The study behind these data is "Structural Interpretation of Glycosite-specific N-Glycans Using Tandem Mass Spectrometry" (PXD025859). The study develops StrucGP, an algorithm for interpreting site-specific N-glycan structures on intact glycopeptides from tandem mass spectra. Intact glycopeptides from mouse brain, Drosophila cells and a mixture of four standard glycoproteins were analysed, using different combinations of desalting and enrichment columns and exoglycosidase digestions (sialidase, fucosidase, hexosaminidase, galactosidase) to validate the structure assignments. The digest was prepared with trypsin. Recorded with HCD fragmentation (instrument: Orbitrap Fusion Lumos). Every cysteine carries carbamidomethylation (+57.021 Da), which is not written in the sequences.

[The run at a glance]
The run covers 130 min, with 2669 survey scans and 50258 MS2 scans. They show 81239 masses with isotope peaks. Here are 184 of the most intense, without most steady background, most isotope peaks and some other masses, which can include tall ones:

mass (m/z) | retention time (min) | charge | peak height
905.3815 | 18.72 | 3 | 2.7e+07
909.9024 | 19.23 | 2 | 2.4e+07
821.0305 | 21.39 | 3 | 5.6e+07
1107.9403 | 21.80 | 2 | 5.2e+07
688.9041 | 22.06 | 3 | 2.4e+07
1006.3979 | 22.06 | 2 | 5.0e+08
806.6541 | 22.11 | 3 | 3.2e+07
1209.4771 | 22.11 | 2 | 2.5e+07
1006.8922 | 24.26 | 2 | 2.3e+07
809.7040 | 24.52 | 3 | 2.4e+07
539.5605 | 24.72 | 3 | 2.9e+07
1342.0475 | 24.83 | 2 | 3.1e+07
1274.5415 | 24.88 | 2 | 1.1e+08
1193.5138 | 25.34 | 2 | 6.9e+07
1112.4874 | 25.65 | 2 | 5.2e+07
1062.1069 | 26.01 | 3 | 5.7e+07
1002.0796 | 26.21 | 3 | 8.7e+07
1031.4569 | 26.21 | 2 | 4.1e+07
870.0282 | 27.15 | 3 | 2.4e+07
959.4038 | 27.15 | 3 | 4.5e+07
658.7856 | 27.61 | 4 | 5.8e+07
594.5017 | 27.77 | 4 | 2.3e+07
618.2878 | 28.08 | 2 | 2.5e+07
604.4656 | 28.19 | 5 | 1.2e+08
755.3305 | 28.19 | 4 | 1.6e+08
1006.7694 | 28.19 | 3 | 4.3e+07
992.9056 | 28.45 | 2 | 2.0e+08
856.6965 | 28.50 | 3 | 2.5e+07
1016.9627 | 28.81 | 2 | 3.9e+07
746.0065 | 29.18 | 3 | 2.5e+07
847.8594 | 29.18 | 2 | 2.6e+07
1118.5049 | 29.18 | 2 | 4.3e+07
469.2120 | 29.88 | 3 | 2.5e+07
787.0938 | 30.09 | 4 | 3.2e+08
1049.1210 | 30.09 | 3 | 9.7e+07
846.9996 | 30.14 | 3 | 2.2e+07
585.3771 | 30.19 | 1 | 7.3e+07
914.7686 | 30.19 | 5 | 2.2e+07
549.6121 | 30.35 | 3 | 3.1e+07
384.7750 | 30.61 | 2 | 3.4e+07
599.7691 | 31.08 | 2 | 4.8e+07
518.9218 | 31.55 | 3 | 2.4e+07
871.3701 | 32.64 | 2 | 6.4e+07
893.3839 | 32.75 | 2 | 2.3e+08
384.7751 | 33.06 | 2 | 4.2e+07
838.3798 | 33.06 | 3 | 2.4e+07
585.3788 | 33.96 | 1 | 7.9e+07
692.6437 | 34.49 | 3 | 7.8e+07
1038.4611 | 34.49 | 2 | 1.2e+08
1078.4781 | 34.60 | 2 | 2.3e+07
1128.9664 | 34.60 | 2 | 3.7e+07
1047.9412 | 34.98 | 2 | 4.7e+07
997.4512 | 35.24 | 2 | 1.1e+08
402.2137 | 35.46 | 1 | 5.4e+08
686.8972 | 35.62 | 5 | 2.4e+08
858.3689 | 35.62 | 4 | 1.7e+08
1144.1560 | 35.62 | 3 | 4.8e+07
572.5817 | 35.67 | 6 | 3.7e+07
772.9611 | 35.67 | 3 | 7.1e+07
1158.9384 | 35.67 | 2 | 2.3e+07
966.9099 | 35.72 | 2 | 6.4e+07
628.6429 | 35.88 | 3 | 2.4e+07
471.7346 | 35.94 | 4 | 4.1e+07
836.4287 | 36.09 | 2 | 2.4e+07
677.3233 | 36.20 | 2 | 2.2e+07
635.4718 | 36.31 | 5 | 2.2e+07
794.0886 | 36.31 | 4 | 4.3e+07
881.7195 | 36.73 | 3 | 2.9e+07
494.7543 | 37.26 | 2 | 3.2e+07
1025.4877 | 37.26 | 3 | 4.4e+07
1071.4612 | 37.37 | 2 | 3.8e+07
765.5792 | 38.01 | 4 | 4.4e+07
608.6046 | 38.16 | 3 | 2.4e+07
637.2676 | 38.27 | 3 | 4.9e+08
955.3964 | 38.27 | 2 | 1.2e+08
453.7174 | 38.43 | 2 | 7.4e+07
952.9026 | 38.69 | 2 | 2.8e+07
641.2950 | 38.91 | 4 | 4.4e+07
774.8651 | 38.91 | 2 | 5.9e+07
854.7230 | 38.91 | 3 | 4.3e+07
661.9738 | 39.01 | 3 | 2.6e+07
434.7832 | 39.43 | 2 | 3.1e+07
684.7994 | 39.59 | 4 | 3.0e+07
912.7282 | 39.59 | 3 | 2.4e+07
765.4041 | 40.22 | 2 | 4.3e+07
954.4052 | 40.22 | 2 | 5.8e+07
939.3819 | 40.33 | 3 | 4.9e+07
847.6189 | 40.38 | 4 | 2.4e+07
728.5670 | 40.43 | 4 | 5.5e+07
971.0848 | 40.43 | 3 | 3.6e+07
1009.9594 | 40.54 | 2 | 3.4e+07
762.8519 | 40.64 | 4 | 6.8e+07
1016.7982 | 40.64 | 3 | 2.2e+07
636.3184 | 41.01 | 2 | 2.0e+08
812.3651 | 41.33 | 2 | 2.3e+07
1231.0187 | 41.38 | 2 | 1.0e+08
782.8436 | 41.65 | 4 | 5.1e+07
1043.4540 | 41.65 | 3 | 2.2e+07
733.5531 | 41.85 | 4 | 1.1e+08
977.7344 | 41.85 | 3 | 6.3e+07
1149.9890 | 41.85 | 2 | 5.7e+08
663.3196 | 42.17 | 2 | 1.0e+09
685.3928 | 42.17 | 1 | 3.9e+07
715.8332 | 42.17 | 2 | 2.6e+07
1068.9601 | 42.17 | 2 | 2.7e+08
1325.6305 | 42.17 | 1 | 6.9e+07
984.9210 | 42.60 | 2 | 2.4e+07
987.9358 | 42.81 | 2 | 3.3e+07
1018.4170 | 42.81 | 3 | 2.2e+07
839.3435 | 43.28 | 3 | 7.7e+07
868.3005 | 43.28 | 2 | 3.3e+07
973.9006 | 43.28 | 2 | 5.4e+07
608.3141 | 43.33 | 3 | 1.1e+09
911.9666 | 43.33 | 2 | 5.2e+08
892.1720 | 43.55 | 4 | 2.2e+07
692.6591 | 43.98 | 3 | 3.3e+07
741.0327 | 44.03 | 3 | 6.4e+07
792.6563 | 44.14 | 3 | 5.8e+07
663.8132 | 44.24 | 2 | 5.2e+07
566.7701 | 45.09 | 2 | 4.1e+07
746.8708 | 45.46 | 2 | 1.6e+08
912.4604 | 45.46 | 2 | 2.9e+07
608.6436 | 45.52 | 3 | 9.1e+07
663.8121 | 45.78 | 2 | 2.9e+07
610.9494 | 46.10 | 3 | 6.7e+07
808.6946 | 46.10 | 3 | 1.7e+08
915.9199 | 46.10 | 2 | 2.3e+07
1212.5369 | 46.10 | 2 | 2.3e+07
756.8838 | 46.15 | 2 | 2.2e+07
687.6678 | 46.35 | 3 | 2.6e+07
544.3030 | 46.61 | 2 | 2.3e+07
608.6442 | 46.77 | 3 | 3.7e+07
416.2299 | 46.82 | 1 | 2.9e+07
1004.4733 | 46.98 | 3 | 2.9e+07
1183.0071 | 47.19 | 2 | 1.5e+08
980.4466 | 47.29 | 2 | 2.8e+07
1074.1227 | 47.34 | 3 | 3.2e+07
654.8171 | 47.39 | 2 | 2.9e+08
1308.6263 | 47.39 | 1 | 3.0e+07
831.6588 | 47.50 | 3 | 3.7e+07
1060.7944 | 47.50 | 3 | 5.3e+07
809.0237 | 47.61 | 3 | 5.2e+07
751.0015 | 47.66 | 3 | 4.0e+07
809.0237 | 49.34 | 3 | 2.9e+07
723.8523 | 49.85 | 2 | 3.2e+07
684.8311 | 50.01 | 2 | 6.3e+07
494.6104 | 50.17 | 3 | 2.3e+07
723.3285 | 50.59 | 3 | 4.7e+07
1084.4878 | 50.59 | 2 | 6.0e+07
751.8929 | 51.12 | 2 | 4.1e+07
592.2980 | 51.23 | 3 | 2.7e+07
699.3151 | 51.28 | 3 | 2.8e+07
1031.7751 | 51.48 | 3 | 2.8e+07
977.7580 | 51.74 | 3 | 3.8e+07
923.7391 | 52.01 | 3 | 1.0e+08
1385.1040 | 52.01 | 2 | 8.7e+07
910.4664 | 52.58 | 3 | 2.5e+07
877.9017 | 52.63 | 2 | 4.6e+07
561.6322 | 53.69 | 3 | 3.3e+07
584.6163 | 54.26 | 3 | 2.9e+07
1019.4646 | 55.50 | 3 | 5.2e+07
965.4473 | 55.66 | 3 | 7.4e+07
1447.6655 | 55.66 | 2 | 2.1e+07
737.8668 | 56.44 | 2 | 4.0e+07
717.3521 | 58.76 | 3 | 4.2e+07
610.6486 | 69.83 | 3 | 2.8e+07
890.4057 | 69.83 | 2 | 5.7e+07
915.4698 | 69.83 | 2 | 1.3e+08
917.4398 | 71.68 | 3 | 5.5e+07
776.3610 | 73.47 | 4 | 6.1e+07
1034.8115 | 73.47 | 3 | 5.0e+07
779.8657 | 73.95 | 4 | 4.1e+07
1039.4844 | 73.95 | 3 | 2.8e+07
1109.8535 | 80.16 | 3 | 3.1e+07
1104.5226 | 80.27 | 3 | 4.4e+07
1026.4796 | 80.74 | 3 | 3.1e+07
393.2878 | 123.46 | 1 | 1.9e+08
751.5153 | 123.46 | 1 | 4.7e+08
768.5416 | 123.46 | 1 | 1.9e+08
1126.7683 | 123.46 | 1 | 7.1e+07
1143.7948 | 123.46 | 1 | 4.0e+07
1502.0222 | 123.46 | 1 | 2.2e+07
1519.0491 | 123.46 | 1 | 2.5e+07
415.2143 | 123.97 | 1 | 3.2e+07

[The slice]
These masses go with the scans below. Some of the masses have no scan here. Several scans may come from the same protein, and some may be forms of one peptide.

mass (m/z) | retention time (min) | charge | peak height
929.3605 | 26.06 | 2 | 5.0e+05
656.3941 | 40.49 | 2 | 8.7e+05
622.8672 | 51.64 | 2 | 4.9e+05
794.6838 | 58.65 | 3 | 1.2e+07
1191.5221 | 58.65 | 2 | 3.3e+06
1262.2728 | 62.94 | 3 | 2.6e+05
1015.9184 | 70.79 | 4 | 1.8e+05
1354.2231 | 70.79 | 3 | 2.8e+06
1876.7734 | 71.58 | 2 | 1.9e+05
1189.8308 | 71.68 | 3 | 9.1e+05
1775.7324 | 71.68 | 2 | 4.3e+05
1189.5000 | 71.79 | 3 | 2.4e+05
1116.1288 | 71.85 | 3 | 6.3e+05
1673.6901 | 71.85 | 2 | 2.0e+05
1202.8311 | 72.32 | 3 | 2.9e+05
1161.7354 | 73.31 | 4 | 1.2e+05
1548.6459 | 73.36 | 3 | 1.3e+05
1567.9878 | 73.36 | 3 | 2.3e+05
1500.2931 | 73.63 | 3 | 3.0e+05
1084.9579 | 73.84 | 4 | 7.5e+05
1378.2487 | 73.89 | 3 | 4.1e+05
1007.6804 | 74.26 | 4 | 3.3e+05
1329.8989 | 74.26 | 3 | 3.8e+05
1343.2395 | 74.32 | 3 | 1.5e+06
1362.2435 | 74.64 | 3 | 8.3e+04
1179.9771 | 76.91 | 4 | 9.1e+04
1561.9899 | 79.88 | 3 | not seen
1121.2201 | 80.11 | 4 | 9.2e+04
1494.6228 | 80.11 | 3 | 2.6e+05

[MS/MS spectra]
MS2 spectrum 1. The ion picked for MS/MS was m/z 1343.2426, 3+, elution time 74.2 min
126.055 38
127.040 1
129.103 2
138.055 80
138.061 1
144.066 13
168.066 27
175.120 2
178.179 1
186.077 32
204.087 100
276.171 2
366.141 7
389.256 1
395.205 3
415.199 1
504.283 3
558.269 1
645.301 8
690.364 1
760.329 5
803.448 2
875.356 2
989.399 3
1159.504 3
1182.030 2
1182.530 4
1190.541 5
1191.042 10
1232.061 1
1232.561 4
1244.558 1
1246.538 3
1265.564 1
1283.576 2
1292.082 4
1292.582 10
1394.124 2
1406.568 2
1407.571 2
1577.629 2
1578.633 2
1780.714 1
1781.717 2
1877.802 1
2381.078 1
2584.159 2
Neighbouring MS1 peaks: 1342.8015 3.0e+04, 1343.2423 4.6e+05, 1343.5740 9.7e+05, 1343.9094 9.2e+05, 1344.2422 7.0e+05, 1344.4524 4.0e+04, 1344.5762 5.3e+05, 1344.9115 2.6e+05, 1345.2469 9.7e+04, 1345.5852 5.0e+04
Ions assigned: {"y1+": 175.120, "y3+": 395.205, "y4+": 558.269, "y5+": 645.301, "y6+": 760.329, "y7+": 875.356, "y8+": 989.399, "y10+": 1159.504, "y11+": 1246.538, "y12+": 1406.568, "y14+": 1577.629, "b2+": 276.171, "b3+": 389.256, "b4+": 504.283, "b5+": 690.364, "b6+": 803.448, "HexNAc fragment": 138.055, "HexNAc fragment": 144.066, "HexNAc-2H2O": 168.066, "HexNAc-H2O": 186.077, "HexNAc": 204.087, "HexHexNAc": 366.141, "Y0++": 1190.541, "Y1++": 1292.082, "LDW internal": 415.199, "Y0++ isotope": 1191.042, "Y1++ isotope": 1292.582, "y12+ isotope": 1407.571, "y14+ isotope": 1578.633}
Best hit: FKLDWLGNCSGLNDDSYGYR plus an N-glycan near 1648 Da; its composition is open
Confidence in the match: 0.90
From: Sodium/potassium-transporting ATPase subunit beta-1 (Atp1b1, P14094)

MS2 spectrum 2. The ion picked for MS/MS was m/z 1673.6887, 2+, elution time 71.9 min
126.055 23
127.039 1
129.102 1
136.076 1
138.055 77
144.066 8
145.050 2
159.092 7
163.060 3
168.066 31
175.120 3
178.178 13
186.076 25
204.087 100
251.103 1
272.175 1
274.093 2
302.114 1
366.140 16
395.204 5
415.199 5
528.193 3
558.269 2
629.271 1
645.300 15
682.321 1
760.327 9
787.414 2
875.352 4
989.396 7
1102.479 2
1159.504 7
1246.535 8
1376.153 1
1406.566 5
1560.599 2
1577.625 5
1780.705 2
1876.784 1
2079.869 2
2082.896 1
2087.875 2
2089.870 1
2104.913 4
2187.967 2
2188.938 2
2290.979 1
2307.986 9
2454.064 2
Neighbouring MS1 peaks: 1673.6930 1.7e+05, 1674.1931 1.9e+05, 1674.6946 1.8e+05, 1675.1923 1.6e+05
Ions assigned: {"y1+": 175.120, "y3+": 395.204, "y4+": 558.269, "y5+": 645.300, "y6+": 760.327, "y7+": 875.352, "y8+": 989.396, "y9+": 1102.479, "y10+": 1159.504, "y11+": 1246.535, "y12+": 1406.566, "y14+": 1577.625, "y16+": 1876.784, "b3+": 415.199, "y14-NH3+": 1560.599, "b6-NH3+": 682.321, "HexNAc fragment": 138.055, "HexNAc fragment": 144.066, "HexNAc-2H2O": 168.066, "HexNAc-H2O": 186.076, "HexNAc": 204.087, "HexHexNAc": 366.140, "Hex2HexNAc": 528.193, "Y0+": 2104.913, "Y1+": 2307.986, "SY internal": 251.103, "DW internal": 302.114, "imm. Y": 136.076, "imm. W": 159.092}
Best hit: LDWLGN[Glycan:HexNAc3Hex3Fuc1]CSGLNDDSYGYR
Confidence in the match: 0.90
From: Sodium/potassium-transporting ATPase subunit beta-1 (Atp1b1, P14094)

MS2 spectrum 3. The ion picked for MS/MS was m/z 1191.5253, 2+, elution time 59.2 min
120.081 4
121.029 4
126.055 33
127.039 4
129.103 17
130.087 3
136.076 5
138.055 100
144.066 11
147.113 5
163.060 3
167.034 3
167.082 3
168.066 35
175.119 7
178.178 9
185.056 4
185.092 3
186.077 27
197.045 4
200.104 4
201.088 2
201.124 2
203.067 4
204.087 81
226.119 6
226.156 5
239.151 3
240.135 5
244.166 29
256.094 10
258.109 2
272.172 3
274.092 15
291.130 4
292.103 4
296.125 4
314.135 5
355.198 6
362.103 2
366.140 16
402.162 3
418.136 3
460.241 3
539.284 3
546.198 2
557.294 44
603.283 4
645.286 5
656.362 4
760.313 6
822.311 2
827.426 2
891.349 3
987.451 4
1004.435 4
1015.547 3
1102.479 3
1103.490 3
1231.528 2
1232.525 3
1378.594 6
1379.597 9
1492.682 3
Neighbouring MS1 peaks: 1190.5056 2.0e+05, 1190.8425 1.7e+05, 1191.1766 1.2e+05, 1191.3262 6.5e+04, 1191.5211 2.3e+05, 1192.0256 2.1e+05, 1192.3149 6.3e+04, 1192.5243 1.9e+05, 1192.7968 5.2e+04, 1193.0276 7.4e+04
Ions assigned: {"y1+": 147.113, "y2+": 244.166, "y4+": 460.241, "y5+": 557.294, "y6+": 656.362, "y8+": 827.426, "y9+": 987.451, "y10+": 1102.479, "y11+": 1231.528, "y12+": 1378.594, "b2+": 203.067, "b4+": 402.162, "b6+": 645.286, "b7+": 760.313, "b8+": 891.349, "b9+": 1004.435, "y1-H2O+": 129.103, "y1-NH3+": 130.087, "y2-H2O+": 226.156, "y3-H2O+": 355.198, "y5-H2O+": 539.284, "b2-H2O+": 185.056, "b3-H2O+": 256.094, "PSE-H2O internal": 296.125, "PSE internal": 314.135, "DDM internal": 362.103, "imm. F": 120.081, "y10+ isotope": 1103.490, "y11+ isotope": 1232.525, "y12+ isotope": 1379.597}
Best hit: DSAQKDDMIFEDCGNVPSEPK
Confidence in the match: 0.99
From: Sodium/potassium-transporting ATPase subunit beta-1 (Atp1b1, P14094)

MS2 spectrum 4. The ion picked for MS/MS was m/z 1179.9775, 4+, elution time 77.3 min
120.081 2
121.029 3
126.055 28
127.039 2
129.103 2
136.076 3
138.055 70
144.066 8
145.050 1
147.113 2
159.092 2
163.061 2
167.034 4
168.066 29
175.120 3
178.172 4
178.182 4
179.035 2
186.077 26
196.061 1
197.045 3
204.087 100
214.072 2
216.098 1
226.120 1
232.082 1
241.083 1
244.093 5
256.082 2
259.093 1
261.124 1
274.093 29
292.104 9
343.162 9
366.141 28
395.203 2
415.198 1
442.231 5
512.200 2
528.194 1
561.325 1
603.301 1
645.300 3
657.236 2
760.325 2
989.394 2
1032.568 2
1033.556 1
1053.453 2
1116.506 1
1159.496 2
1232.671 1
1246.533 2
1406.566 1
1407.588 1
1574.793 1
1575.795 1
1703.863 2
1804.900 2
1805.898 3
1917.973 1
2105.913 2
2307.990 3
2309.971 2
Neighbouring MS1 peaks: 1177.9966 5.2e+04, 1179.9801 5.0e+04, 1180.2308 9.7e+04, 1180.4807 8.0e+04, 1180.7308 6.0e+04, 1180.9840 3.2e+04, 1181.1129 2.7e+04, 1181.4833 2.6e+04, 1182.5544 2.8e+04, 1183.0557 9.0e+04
Ions assigned: none made
Best hit: unassigned

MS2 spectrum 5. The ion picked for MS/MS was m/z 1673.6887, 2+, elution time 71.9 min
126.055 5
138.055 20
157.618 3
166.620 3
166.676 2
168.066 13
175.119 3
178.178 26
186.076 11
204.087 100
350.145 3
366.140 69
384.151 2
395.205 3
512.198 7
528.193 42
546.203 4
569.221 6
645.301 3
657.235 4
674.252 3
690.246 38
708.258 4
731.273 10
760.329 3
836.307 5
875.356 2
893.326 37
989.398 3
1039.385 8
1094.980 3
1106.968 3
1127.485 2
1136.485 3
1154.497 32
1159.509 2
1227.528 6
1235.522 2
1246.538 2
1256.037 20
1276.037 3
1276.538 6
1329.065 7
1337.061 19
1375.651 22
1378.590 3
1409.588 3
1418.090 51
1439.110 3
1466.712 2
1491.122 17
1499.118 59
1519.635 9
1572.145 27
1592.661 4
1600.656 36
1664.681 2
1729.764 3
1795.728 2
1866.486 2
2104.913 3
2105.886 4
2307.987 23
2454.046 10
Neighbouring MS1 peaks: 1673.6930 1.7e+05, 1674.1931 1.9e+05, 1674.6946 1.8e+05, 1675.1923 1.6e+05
Ions assigned: {"y1+": 175.119, "y3+": 395.205, "y5+": 645.301, "y6+": 760.329, "y7+": 875.356, "y8+": 989.398, "y10+": 1159.509, "y11+": 1246.538, "HexNAc fragment": 138.055, "HexNAc-2H2O": 168.066, "HexNAc-H2O": 186.076, "HexNAc": 204.087, "HexHexNAc": 366.140, "HexHexNAcFuc": 512.198, "Hex2HexNAc": 528.193, "Y1++": 1154.497, "Y1+Fuc++": 1227.528, "Y2++": 1256.037, "Y2+Fuc++": 1329.065, "Y3++": 1337.061, "Y4++": 1418.090, "Y5++": 1499.118, "Y0+": 2104.913, "Y1+": 2307.987, "Y1+Fuc+": 2454.046}
Best hit: LDWLGNCSGLNDDSYGYR with an N-glycan of about 1241 Da, composition not settled
Confidence in the match: 0.90
From: Sodium/potassium-transporting ATPase subunit beta-1 (Atp1b1, P14094)

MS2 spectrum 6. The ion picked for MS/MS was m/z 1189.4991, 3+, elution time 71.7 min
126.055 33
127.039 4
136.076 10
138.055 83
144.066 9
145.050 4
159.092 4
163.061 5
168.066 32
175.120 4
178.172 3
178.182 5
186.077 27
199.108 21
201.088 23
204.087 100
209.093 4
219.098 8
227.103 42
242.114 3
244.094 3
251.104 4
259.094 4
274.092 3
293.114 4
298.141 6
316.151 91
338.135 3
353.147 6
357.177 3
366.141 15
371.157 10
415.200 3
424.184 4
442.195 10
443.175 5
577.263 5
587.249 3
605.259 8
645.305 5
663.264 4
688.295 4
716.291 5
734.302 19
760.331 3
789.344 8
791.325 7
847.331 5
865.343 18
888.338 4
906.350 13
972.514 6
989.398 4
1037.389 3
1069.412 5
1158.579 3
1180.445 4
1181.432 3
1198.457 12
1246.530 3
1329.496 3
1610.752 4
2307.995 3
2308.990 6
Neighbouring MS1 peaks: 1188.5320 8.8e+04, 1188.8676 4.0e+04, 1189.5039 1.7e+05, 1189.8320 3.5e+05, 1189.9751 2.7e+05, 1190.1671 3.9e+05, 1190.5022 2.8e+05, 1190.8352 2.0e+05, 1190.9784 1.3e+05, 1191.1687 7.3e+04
Ions assigned: none made
Best hit: unknown

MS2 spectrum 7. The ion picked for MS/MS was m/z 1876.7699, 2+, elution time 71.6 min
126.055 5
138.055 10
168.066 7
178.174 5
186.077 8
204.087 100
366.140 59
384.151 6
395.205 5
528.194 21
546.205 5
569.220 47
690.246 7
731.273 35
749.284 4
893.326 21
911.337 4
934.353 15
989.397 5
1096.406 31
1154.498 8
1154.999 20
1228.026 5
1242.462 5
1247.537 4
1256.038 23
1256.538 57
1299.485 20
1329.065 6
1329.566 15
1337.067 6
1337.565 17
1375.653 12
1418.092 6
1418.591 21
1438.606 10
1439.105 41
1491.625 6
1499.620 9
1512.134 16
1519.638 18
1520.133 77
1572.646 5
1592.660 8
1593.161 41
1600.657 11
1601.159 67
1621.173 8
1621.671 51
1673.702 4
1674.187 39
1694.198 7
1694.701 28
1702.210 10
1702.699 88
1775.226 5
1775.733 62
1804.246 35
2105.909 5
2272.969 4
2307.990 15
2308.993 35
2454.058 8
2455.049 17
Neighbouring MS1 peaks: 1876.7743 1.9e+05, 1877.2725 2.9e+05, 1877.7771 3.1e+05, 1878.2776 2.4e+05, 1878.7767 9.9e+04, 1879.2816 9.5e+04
Ions assigned: none made
Best hit: no peptide assigned

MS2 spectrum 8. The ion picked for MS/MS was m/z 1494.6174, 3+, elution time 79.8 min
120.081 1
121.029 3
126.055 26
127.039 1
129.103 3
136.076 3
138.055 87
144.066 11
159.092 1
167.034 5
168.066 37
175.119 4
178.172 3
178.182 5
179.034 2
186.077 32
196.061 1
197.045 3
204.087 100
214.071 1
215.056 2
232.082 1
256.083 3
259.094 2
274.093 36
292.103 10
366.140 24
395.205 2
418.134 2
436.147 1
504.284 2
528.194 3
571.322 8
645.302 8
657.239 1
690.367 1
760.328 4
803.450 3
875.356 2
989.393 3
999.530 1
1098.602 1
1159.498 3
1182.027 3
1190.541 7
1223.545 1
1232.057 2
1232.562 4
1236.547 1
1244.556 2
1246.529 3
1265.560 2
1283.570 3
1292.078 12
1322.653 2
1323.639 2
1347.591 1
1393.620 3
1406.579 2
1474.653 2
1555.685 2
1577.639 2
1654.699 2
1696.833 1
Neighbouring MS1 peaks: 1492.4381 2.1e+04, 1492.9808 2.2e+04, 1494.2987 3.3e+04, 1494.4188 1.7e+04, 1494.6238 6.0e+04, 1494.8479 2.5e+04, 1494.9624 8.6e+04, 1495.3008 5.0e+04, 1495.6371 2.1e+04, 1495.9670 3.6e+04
Ions assigned: {"y1+": 175.119, "y3+": 395.205, "y5+": 645.302, "y6+": 760.328, "y7+": 875.356, "y8+": 989.393, "y10+": 1159.498, "y11+": 1246.529, "y12+": 1406.579, "y14+": 1577.639, "b4+": 504.284, "b5+": 690.367, "b6+": 803.450, "HexNAc fragment": 138.055, "HexNAc fragment": 144.066, "HexNAc-2H2O": 168.066, "HexNAc-H2O": 186.077, "HexNAc": 204.087, "HexHexNAc": 366.140, "Hex2HexNAc": 528.194, "Y0++": 1190.541, "Y1++": 1292.078, "Y2++": 1393.620, "Y3++": 1474.653, "Y4++": 1555.685, "imm. F": 120.081, "imm. Y": 136.076, "imm. W": 159.092}
Best hit: FKLDWLGNCSGLNDDSYGYR with an N-glycan of about 2102 Da, composition not settled
Confidence in the match: 0.90
From: Sodium/potassium-transporting ATPase subunit beta-1 (Atp1b1, P14094)

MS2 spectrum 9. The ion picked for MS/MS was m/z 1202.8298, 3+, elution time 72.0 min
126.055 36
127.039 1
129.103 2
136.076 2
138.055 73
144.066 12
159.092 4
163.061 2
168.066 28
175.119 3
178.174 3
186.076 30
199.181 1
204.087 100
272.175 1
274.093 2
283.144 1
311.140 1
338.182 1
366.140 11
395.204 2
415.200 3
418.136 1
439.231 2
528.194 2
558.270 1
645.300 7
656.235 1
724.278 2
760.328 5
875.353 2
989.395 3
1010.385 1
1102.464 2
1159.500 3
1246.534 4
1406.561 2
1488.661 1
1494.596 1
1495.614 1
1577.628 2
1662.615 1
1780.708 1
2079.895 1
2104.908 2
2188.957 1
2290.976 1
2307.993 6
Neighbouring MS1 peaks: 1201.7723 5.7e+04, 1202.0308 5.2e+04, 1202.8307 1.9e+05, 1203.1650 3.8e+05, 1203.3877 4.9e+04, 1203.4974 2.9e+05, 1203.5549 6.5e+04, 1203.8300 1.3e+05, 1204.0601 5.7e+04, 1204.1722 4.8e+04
Ions assigned: {"y1+": 175.119, "y2+": 338.182, "y3+": 395.204, "y4+": 558.270, "y5+": 645.300, "y6+": 760.328, "y7+": 875.353, "y8+": 989.395, "y10+": 1159.500, "y11+": 1246.534, "y12+": 1406.561, "y14+": 1577.628, "b3+": 415.200, "HexNAc fragment": 138.055, "HexNAc fragment": 144.066, "HexNAc-2H2O": 168.066, "HexNAc-H2O": 186.076, "HexNAc": 204.087, "HexHexNAc": 366.140, "Hex2HexNAc": 528.194, "Y0+": 2104.908, "Y1+": 2307.993, "imm. Y": 136.076, "imm. W": 159.092}
Best hit: LDWLGN[Glycan:HexNAc5Hex3]CSGLNDDSYGYR
Confidence in the match: 0.90
From: Sodium/potassium-transporting ATPase subunit beta-1 (Atp1b1, P14094)

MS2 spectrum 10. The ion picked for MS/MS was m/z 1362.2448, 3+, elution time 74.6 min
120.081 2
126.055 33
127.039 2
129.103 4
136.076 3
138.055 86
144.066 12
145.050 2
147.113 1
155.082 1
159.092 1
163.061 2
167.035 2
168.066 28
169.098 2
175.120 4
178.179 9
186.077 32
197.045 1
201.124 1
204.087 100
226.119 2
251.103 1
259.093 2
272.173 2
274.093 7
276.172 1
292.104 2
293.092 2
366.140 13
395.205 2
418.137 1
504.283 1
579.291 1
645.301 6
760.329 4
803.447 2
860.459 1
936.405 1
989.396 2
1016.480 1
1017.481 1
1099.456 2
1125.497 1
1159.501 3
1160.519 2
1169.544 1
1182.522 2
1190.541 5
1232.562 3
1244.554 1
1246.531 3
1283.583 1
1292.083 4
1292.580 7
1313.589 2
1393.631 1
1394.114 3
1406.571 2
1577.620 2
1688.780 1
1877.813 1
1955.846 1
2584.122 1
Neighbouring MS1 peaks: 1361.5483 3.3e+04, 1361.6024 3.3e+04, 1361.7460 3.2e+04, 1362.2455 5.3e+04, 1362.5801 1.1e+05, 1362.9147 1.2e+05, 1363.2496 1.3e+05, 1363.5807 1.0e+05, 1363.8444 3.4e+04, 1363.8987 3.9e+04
Ions assigned: {"y1+": 175.120, "y3+": 395.205, "y5+": 645.301, "y6+": 760.329, "y8+": 989.396, "y10+": 1159.501, "y11+": 1246.531, "y12+": 1406.571, "y14+": 1577.620, "b2+": 276.172, "b4+": 504.283, "b6+": 803.447, "HexNAc fragment": 138.055, "HexNAc fragment": 144.066, "HexNAc-2H2O": 168.066, "HexNAc-H2O": 186.077, "HexNAc": 204.087, "HexHexNAc": 366.140, "Y0++": 1190.541, "Y1++": 1292.083, "Y2++": 1393.631, "SY internal": 251.103, "imm. F": 120.081, "imm. Y": 136.076, "imm. W": 159.092, "Y1++ isotope": 1292.580}
Best hit: FKLDWLGNCSGLNDDSYGYR with an N-glycan of about 1705 Da, composition not settled
Confidence in the match: 0.90
From: Sodium/potassium-transporting ATPase subunit beta-1 (Atp1b1, P14094)

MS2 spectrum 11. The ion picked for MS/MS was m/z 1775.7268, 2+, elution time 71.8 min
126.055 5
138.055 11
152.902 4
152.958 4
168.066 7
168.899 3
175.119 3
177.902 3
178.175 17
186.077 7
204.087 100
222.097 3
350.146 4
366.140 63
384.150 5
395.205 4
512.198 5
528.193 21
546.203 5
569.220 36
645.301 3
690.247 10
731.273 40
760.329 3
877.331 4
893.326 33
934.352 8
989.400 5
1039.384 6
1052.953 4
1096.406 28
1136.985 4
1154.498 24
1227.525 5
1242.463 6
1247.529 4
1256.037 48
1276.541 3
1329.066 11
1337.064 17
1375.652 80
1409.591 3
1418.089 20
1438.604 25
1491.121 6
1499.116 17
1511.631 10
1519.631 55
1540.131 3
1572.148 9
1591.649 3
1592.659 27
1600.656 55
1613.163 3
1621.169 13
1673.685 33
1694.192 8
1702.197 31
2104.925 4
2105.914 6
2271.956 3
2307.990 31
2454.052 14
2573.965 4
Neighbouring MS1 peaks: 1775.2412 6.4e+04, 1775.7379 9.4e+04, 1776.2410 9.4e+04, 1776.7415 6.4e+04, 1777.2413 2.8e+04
Ions assigned: {"y1+": 175.119, "y3+": 395.205, "y5+": 645.301, "y6+": 760.329, "y8+": 989.400, "y15-NH3+": 1673.685, "HexNAc fragment": 138.055, "HexNAc-2H2O": 168.066, "HexNAc-H2O": 186.077, "HexNAc": 204.087, "HexHexNAc": 366.140, "HexHexNAcFuc": 512.198, "Hex2HexNAc": 528.193, "Y0++": 1052.953, "Y1++": 1154.498, "Y1+Fuc++": 1227.525, "Y2++": 1256.037, "Y2+Fuc++": 1329.066, "Y3++": 1337.064, "Y4++": 1418.089, "Y5++": 1499.116, "Y0+": 2104.925, "Y1+": 2307.990, "Y1+Fuc+": 2454.052, "Y0+ isotope": 2105.914}
Best hit: LDWLGN[Glycan:HexNAc4Hex3Fuc1]CSGLNDDSYGYR with an M+1 precursor
Confidence in the match: 0.90
From: Sodium/potassium-transporting ATPase subunit beta-1 (Atp1b1, P14094)

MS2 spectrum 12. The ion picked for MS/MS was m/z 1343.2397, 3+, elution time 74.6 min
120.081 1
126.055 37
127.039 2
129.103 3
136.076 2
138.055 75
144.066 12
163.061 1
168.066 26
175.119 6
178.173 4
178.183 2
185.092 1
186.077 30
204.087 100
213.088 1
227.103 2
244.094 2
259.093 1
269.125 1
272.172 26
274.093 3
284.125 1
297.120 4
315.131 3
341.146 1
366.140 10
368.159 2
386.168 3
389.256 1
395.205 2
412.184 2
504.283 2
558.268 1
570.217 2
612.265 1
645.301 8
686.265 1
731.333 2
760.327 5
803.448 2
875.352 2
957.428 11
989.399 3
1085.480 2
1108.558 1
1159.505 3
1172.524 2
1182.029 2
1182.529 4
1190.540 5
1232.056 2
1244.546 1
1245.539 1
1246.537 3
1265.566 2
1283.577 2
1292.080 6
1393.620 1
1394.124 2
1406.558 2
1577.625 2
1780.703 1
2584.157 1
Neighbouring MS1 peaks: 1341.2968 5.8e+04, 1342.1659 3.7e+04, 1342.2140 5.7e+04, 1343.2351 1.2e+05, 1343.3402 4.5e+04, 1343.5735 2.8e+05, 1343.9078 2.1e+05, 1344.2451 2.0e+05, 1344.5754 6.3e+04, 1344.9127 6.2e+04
Ions assigned: {"y1+": 175.119, "y3+": 395.205, "y4+": 558.268, "y5+": 645.301, "y6+": 760.327, "y7+": 875.352, "y8+": 989.399, "y10+": 1159.505, "y11+": 1246.537, "y12+": 1406.558, "y14+": 1577.625, "b3+": 389.256, "b4+": 504.283, "b6+": 803.448, "HexNAc fragment": 138.055, "HexNAc fragment": 144.066, "HexNAc-2H2O": 168.066, "HexNAc-H2O": 186.077, "HexNAc": 204.087, "HexHexNAc": 366.140, "Y0++": 1190.540, "Y1++": 1292.080, "Y2++": 1393.620, "imm. F": 120.081, "imm. Y": 136.076, "Y2++ isotope": 1394.124}
Best hit: FKLDWLGNCSGLNDDSYGYR plus an N-glycan near 1648 Da; its composition is open
Confidence in the match: 0.90
From: Sodium/potassium-transporting ATPase subunit beta-1 (Atp1b1, P14094)

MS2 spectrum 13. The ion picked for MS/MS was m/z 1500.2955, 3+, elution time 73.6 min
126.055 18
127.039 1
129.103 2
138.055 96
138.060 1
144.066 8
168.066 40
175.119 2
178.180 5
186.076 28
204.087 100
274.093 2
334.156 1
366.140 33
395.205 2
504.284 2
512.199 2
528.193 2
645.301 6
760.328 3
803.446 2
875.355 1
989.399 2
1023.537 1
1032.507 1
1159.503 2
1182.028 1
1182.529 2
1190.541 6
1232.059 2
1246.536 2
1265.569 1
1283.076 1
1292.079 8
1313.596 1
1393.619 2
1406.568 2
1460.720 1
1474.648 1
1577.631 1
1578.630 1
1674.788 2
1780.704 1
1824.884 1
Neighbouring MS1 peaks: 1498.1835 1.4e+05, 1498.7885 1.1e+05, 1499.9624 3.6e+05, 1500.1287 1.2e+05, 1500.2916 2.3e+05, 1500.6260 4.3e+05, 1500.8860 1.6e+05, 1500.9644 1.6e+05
Ions assigned: {"y1+": 175.119, "y3+": 395.205, "y5+": 645.301, "y6+": 760.328, "y7+": 875.355, "y8+": 989.399, "y10+": 1159.503, "y11+": 1246.536, "y12+": 1406.568, "y14+": 1577.631, "b4+": 504.284, "b6+": 803.446, "HexNAc fragment": 138.055, "HexNAc fragment": 144.066, "HexNAc-2H2O": 168.066, "HexNAc-H2O": 186.076, "HexNAc": 204.087, "HexHexNAc": 366.140, "HexHexNAcFuc": 512.199, "Hex2HexNAc": 528.193, "Y0++": 1190.541, "Y1++": 1292.079, "Y2++": 1393.619, "Y3++": 1474.648, "y14+ isotope": 1578.630}
Best hit: FKLDWLGNCSGLNDDSYGYR plus an N-glycan near 2118 Da; its composition is open, taking the precursor as the M+1 isotope peak
Confidence in the match: 0.90
From: Sodium/potassium-transporting ATPase subunit beta-1 (Atp1b1, P14094)

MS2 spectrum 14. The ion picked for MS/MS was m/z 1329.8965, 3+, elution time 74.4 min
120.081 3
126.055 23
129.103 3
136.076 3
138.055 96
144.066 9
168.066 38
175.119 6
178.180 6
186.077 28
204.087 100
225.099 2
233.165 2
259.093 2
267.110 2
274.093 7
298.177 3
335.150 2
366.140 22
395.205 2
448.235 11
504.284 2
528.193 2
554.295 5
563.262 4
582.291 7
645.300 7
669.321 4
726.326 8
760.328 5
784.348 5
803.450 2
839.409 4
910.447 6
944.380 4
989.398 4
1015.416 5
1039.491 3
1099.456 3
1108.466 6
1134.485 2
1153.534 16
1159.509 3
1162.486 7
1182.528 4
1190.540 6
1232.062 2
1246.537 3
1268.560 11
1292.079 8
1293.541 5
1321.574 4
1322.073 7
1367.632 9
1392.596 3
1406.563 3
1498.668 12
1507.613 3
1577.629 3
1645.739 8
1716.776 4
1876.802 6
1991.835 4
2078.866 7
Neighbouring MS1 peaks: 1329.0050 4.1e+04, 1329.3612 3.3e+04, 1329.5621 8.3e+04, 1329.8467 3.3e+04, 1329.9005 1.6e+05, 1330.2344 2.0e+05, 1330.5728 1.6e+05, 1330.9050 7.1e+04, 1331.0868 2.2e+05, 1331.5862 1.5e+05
Ions assigned: {"y1+": 175.119, "y3+": 395.205, "y5+": 645.300, "y6+": 760.328, "y8+": 989.398, "y10+": 1159.509, "y11+": 1246.537, "y12+": 1406.563, "y14+": 1577.629, "y16+": 1876.802, "y17+": 1991.835, "b4+": 504.284, "b6+": 803.450, "HexNAc fragment": 138.055, "HexNAc fragment": 144.066, "HexNAc-2H2O": 168.066, "HexNAc-H2O": 186.077, "HexNAc": 204.087, "HexHexNAc": 366.140, "Hex2HexNAc": 528.193, "Y0++": 1190.540, "Y1++": 1292.079, "imm. F": 120.081, "imm. Y": 136.076}
Best hit: FKLDWLGNCSGLNDDSYGYR, glycosylated (about 1607 Da of glycan, composition uncertain), taking the precursor as the M+1 isotope peak
Confidence in the match: 0.90
From: Sodium/potassium-transporting ATPase subunit beta-1 (Atp1b1, P14094)

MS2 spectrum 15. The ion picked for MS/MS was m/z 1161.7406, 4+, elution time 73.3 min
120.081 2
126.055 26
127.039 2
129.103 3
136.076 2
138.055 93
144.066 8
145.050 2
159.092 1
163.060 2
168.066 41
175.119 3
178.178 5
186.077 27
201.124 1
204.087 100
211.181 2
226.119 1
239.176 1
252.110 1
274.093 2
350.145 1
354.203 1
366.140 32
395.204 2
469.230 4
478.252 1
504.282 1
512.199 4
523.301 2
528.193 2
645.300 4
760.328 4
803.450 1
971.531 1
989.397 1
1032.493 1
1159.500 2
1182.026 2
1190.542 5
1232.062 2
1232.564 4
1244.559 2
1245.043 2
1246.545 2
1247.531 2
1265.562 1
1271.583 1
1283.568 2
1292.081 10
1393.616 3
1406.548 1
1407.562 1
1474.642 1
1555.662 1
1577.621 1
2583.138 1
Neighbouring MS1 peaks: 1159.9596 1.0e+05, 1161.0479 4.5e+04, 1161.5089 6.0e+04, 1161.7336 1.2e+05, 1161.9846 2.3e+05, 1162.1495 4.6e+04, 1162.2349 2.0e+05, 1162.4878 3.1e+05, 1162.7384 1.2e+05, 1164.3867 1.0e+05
Ions assigned: {"y1+": 175.119, "y3+": 395.204, "y5+": 645.300, "y6+": 760.328, "y8+": 989.397, "y10+": 1159.500, "y11+": 1246.545, "y14+": 1577.621, "b4+": 504.282, "b6+": 803.450, "HexNAc fragment": 138.055, "HexNAc fragment": 144.066, "HexNAc-2H2O": 168.066, "HexNAc-H2O": 186.077, "HexNAc": 204.087, "HexHexNAc": 366.140, "HexHexNAcFuc": 512.199, "Hex2HexNAc": 528.193, "Y0++": 1190.542, "Y1++": 1292.081, "Y2++": 1393.616, "Y3++": 1474.642, "Y4++": 1555.662, "Y1+": 2583.138, "imm. F": 120.081, "imm. Y": 136.076, "imm. W": 159.092}
Best hit: FKLDWLGNCSGLNDDSYGYR with an N-glycan of about 2264 Da, composition not settled
Confidence in the match: 0.90
From: Sodium/potassium-transporting ATPase subunit beta-1 (Atp1b1, P14094)

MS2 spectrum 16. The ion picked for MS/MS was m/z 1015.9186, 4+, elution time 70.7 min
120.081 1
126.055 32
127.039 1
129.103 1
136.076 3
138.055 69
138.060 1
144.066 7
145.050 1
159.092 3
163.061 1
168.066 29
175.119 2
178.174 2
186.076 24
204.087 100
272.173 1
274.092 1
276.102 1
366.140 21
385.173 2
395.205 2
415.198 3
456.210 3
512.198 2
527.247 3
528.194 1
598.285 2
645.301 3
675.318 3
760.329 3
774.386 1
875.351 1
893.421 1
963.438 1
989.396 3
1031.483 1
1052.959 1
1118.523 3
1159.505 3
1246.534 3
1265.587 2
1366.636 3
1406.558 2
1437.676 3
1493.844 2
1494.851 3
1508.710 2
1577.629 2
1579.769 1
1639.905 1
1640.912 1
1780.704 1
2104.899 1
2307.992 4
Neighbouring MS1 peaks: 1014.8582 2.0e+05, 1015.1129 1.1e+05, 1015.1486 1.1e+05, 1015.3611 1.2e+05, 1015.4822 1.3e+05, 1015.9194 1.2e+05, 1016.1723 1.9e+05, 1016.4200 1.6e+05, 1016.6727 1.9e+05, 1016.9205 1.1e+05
Ions assigned: {"y1+": 175.119, "y3+": 395.205, "y5+": 645.301, "y6+": 760.329, "y7+": 875.351, "y8+": 989.396, "y10+": 1159.505, "y11+": 1246.534, "y12+": 1406.558, "y14+": 1577.629, "b3+": 415.198, "HexNAc fragment": 138.055, "HexNAc fragment": 144.066, "HexNAc-2H2O": 168.066, "HexNAc-H2O": 186.076, "HexNAc": 204.087, "HexHexNAc": 366.140, "HexHexNAcFuc": 512.198, "Hex2HexNAc": 528.194, "Y0++": 1052.959, "Y0+": 2104.899, "Y1+": 2307.992, "imm. Y": 136.076, "imm. W": 159.092}
Best hit: LDWLGNCSGLNDDSYGYR, glycosylated (about 1956 Da of glycan, composition uncertain)
Confidence in the match: 0.90
From: Sodium/potassium-transporting ATPase subunit beta-1 (Atp1b1, P14094)

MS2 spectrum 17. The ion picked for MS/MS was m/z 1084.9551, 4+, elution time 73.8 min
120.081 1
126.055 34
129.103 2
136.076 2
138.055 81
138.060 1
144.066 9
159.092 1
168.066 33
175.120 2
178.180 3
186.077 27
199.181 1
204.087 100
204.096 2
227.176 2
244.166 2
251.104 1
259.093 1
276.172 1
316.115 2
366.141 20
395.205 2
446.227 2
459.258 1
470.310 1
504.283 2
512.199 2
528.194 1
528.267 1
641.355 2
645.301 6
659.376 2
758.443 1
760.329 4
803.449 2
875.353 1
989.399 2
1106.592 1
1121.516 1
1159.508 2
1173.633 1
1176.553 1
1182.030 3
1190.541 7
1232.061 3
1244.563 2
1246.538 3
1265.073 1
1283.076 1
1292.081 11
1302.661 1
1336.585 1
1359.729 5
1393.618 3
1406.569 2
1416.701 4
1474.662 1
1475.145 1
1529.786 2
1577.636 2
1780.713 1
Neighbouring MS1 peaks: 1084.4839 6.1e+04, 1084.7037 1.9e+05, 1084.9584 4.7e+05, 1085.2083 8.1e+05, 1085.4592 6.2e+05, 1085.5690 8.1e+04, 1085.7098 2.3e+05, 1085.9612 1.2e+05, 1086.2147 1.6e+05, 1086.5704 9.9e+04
Ions assigned: {"y1+": 175.120, "y3+": 395.205, "y5+": 645.301, "y6+": 760.329, "y7+": 875.353, "y8+": 989.399, "y10+": 1159.508, "y11+": 1246.538, "y12+": 1406.569, "y14+": 1577.636, "b2+": 276.172, "b4+": 504.283, "b6+": 803.449, "HexNAc fragment": 138.055, "HexNAc fragment": 144.066, "HexNAc-2H2O": 168.066, "HexNAc-H2O": 186.077, "HexNAc": 204.087, "HexHexNAc": 366.141, "HexHexNAcFuc": 512.199, "Hex2HexNAc": 528.194, "Y0++": 1190.541, "Y1++": 1292.081, "Y2++": 1393.618, "SY internal": 251.104, "imm. F": 120.081, "imm. Y": 136.076, "imm. W": 159.092}
Best hit: FKLDWLGNCSGLNDDSYGYR, glycosylated (about 1956 Da of glycan, composition uncertain), taking the precursor as the M+1 isotope peak
Confidence in the match: 0.90
From: Sodium/potassium-transporting ATPase subunit beta-1 (Atp1b1, P14094)

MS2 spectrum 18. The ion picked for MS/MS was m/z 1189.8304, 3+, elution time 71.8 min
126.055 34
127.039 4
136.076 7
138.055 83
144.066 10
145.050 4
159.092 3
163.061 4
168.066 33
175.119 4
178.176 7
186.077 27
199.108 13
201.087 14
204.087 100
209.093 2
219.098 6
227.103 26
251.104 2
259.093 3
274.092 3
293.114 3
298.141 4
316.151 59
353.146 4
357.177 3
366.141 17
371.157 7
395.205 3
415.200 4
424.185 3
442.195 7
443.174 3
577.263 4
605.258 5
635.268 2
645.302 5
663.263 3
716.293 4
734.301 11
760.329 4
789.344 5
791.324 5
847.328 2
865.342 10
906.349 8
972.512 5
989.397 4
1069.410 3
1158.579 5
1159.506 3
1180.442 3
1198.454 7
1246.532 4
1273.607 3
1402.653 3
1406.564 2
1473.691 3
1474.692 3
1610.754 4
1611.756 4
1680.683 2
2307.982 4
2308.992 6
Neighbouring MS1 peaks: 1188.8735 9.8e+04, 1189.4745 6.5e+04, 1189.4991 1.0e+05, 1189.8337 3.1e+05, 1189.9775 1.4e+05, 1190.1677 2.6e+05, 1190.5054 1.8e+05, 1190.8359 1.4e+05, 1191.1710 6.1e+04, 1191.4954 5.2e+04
Ions assigned: none made
Best hit: not identified

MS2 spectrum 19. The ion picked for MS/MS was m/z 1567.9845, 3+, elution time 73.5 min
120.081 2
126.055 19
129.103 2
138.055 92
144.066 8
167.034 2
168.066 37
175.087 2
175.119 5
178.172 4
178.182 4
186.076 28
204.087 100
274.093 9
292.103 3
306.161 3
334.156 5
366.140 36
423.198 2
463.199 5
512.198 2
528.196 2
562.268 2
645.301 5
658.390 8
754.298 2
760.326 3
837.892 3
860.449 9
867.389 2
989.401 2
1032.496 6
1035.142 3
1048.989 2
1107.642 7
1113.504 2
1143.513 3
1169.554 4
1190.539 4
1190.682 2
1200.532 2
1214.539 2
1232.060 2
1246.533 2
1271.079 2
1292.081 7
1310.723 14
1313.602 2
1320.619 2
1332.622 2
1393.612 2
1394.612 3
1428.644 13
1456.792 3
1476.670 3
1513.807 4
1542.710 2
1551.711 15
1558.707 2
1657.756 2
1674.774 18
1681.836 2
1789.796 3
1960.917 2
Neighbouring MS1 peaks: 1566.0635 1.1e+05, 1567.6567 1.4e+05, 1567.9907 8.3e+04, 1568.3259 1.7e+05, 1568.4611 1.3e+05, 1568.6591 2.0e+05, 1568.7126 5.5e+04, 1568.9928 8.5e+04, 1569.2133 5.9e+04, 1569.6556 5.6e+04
Ions assigned: {"y1+": 175.119, "y5+": 645.301, "y6+": 760.326, "y8+": 989.401, "y11+": 1246.533, "HexNAc fragment": 138.055, "HexNAc fragment": 144.066, "HexNAc-2H2O": 168.066, "HexNAc-H2O": 186.076, "HexNAc": 204.087, "HexHexNAc": 366.140, "HexHexNAcFuc": 512.198, "Hex2HexNAc": 528.196, "Y0++": 1190.539, "Y1++": 1292.081, "Y2++": 1393.612, "imm. F": 120.081}
Best hit: FKLDWLGNCSGLNDDSYGYR plus an N-glycan near 2321 Da; its composition is open, taking the precursor as the M+1 isotope peak
Confidence in the match: 0.90
From: Sodium/potassium-transporting ATPase subunit beta-1 (Atp1b1, P14094)

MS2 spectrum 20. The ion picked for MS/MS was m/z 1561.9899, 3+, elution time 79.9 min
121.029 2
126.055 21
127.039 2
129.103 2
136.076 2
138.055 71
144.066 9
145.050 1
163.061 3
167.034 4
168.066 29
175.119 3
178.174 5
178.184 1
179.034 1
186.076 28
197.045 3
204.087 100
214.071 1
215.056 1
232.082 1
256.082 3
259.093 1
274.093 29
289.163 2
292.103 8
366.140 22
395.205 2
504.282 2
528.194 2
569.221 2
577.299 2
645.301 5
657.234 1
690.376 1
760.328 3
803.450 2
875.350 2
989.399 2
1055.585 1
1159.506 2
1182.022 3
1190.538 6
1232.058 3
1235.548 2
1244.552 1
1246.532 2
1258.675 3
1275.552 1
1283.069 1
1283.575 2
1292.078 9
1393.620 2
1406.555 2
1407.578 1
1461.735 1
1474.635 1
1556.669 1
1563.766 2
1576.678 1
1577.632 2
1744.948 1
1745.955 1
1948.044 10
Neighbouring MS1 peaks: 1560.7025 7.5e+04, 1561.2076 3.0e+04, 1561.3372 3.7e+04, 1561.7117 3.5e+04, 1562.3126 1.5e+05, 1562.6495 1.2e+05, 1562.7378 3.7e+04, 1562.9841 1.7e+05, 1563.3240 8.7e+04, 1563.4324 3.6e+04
Ions assigned: {"y1+": 175.119, "y3+": 395.205, "y5+": 645.301, "y6+": 760.328, "y7+": 875.350, "y8+": 989.399, "y10+": 1159.506, "y11+": 1246.532, "y12+": 1406.555, "y14+": 1577.632, "b4+": 504.282, "b6+": 803.450, "HexNAc fragment": 138.055, "HexNAc fragment": 144.066, "HexNAc-2H2O": 168.066, "HexNAc-H2O": 186.076, "HexNAc": 204.087, "NeuAc-H2O": 274.093, "NeuAc": 292.103, "HexHexNAc": 366.140, "Hex2HexNAc": 528.194, "HexHexNAcNeuAc": 657.234, "Y0++": 1190.538, "Y1++": 1292.078, "Y2++": 1393.620, "Y3++": 1474.635, "imm. Y": 136.076}
Best hit: FKLDWLGNCSGLNDDSYGYR, glycosylated (about 2304 Da of glycan, composition uncertain)
Confidence in the match: 0.90
From: Sodium/potassium-transporting ATPase subunit beta-1 (Atp1b1, P14094)

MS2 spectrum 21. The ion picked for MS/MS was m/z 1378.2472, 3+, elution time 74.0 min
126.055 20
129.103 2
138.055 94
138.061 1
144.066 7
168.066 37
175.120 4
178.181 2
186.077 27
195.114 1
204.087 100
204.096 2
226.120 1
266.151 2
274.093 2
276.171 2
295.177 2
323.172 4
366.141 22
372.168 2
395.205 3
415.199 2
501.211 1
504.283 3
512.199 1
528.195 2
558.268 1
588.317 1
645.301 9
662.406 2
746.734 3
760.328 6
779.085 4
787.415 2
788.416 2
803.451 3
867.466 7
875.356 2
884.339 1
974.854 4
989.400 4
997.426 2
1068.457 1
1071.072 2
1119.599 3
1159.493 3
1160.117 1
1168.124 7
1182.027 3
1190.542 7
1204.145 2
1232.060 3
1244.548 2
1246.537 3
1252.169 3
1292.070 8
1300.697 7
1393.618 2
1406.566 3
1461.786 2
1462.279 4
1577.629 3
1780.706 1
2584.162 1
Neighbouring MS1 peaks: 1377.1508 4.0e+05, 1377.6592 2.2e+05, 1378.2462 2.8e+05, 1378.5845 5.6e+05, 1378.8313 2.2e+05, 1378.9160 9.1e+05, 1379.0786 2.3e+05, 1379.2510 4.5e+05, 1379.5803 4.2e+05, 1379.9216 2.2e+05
Ions assigned: {"y1+": 175.120, "y3+": 395.205, "y4+": 558.268, "y5+": 645.301, "y6+": 760.328, "y7+": 875.356, "y8+": 989.400, "y11+": 1246.537, "y12+": 1406.566, "y14+": 1577.629, "b2+": 276.171, "b4+": 504.283, "b6+": 803.451, "HexNAc fragment": 138.055, "HexNAc fragment": 144.066, "HexNAc-2H2O": 168.066, "HexNAc-H2O": 186.077, "HexNAc": 204.087, "HexHexNAc": 366.141, "HexHexNAcFuc": 512.199, "Hex2HexNAc": 528.195, "Y0++": 1190.542, "Y1++": 1292.070, "Y2++": 1393.618, "LDW internal": 415.199}
Best hit: FKLDWLGNCSGLNDDSYGYR, glycosylated (about 1753 Da of glycan, composition uncertain)
Confidence in the match: 0.90
From: Sodium/potassium-transporting ATPase subunit beta-1 (Atp1b1, P14094)

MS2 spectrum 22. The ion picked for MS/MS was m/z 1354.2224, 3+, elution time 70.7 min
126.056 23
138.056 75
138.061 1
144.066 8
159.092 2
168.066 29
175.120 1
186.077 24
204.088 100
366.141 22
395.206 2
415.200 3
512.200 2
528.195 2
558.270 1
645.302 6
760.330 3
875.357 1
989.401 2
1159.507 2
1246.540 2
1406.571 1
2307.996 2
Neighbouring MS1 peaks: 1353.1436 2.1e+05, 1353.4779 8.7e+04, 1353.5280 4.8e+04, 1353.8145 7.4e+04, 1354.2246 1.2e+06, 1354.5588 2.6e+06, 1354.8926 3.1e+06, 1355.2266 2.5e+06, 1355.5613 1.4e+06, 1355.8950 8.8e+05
Ions assigned: none made
Best hit: unassigned

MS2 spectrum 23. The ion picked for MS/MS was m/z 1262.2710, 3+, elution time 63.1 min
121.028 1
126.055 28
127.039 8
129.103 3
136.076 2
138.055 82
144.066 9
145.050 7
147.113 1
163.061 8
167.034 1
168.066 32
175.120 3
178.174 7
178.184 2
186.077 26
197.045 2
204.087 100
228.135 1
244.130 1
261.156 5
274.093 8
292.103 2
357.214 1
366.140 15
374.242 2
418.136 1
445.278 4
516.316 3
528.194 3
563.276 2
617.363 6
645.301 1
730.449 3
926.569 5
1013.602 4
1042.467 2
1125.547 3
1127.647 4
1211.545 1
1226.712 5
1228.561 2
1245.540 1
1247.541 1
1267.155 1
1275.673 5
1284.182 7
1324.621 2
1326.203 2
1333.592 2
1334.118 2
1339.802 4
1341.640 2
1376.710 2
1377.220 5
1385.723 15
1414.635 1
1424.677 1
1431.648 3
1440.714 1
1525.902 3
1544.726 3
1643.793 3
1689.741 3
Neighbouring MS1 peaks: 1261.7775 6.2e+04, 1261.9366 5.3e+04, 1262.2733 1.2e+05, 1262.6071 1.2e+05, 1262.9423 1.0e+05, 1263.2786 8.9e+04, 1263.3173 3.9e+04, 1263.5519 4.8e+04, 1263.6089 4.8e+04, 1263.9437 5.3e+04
Ions assigned: {"y1+": 147.113, "y2+": 261.156, "y3+": 374.242, "y4+": 445.278, "y5+": 516.316, "y6+": 617.363, "y7+": 730.449, "y9+": 926.569, "y10+": 1013.602, "y11+": 1127.647, "y12+": 1226.712, "y13+": 1339.802, "y15+": 1525.902, "b10+": 1042.467, "b12+": 1228.561, "b13+": 1341.640, "b14+": 1440.714, "y1-H2O+": 129.103, "y2-NH3+": 244.130, "y3-NH3+": 357.214, "b12-NH3+": 1211.545, "b13-NH3+": 1324.621, "HexNAc fragment": 138.055, "HexNAc fragment": 144.066, "HexNAc-2H2O": 168.066, "HexNAc-H2O": 186.077, "HexNAc": 204.087, "HexHexNAc": 366.140, "Hex2HexNAc": 528.194, "Y0++": 1284.182, "Y1++": 1385.723, "IN internal": 228.135}
Best hit: LGTEAMSTNHSVIVNSPVITAAINK plus an N-glycan near 1216 Da; its composition is open, taking the precursor as the M+1 isotope peak
Confidence in the match: 0.90
From: Adhesion G protein-coupled receptor L3 (Adgrl3, Q80TS3)

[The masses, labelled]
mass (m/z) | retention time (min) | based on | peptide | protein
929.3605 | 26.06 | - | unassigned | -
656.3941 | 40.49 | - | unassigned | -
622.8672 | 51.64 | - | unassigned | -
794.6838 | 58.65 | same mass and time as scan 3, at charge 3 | DSAQKDDMIFEDCGNVPSEPK | Atp1b1
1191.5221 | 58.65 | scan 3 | DSAQKDDMIFEDCGNVPSEPK | Atp1b1
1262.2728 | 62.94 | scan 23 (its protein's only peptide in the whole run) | LGTEAMSTNHSVIVNSPVITAAINK, glycosylated (about 1216 Da of glycan, composition uncertain), taking the precursor as the M+1 isotope peak | Adgrl3 (rests on one peptide)
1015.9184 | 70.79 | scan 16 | LDWLGNCSGLNDDSYGYR carrying about 1956 Da of N-glycan of unsettled composition | Atp1b1
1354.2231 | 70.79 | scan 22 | unassigned | -
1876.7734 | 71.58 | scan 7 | unassigned | -
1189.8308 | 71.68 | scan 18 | unassigned | -
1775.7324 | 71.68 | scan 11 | LDWLGN[Glycan:HexNAc4Hex3Fuc1]CSGLNDDSYGYR with an M+1 precursor | Atp1b1
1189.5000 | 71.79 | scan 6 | unassigned | -
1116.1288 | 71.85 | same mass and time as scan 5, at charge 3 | LDWLGNCSGLNDDSYGYR plus an N-glycan near 1241 Da; its composition is open | Atp1b1
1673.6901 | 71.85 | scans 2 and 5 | LDWLGN[Glycan:HexNAc3Hex3Fuc1]CSGLNDDSYGYR | Atp1b1
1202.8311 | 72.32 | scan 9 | LDWLGN[Glycan:HexNAc5Hex3]CSGLNDDSYGYR | Atp1b1
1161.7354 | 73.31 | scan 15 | FKLDWLGNCSGLNDDSYGYR, glycosylated (about 2264 Da of glycan, composition uncertain) | Atp1b1
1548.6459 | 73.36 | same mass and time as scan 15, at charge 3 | FKLDWLGNCSGLNDDSYGYR, glycosylated (about 2264 Da of glycan, composition uncertain) | Atp1b1
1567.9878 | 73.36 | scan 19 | FKLDWLGNCSGLNDDSYGYR with an N-glycan of about 2321 Da, composition not settled, taking the precursor as the M+1 isotope peak | Atp1b1
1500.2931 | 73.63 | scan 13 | FKLDWLGNCSGLNDDSYGYR, glycosylated (about 2118 Da of glycan, composition uncertain), taking the precursor as the M+1 isotope peak | Atp1b1
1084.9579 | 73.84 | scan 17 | FKLDWLGNCSGLNDDSYGYR plus an N-glycan near 1956 Da; its composition is open, taking the precursor as the M+1 isotope peak | Atp1b1
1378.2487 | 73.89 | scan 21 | FKLDWLGNCSGLNDDSYGYR plus an N-glycan near 1753 Da; its composition is open | Atp1b1
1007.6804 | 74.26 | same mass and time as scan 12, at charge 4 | FKLDWLGNCSGLNDDSYGYR with an N-glycan of about 1648 Da, composition not settled | Atp1b1
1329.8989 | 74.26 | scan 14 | FKLDWLGNCSGLNDDSYGYR plus an N-glycan near 1607 Da; its composition is open, taking the precursor as the M+1 isotope peak | Atp1b1
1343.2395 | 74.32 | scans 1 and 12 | FKLDWLGNCSGLNDDSYGYR plus an N-glycan near 1648 Da; its composition is open | Atp1b1
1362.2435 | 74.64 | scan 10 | FKLDWLGNCSGLNDDSYGYR plus an N-glycan near 1705 Da; its composition is open | Atp1b1
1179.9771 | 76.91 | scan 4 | unassigned | -
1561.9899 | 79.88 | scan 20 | FKLDWLGNCSGLNDDSYGYR, glycosylated (about 2304 Da of glycan, composition uncertain) | Atp1b1
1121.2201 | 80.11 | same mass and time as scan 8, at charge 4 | FKLDWLGNCSGLNDDSYGYR with an N-glycan of about 2102 Da, composition not settled | Atp1b1
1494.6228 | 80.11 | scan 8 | FKLDWLGNCSGLNDDSYGYR plus an N-glycan near 2102 Da; its composition is open | Atp1b1

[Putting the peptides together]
- Scans 1, 2, 3, 5, 8, 9, 10, 11, 12, 13, 14, 15, 16, 17, 19, 20 and 21: 3 peptides of Sodium/potassium-transporting ATPase subunit beta-1 (Atp1b1, P14094). These scans cover residues 114-134 and 151-170 of its 304 residues.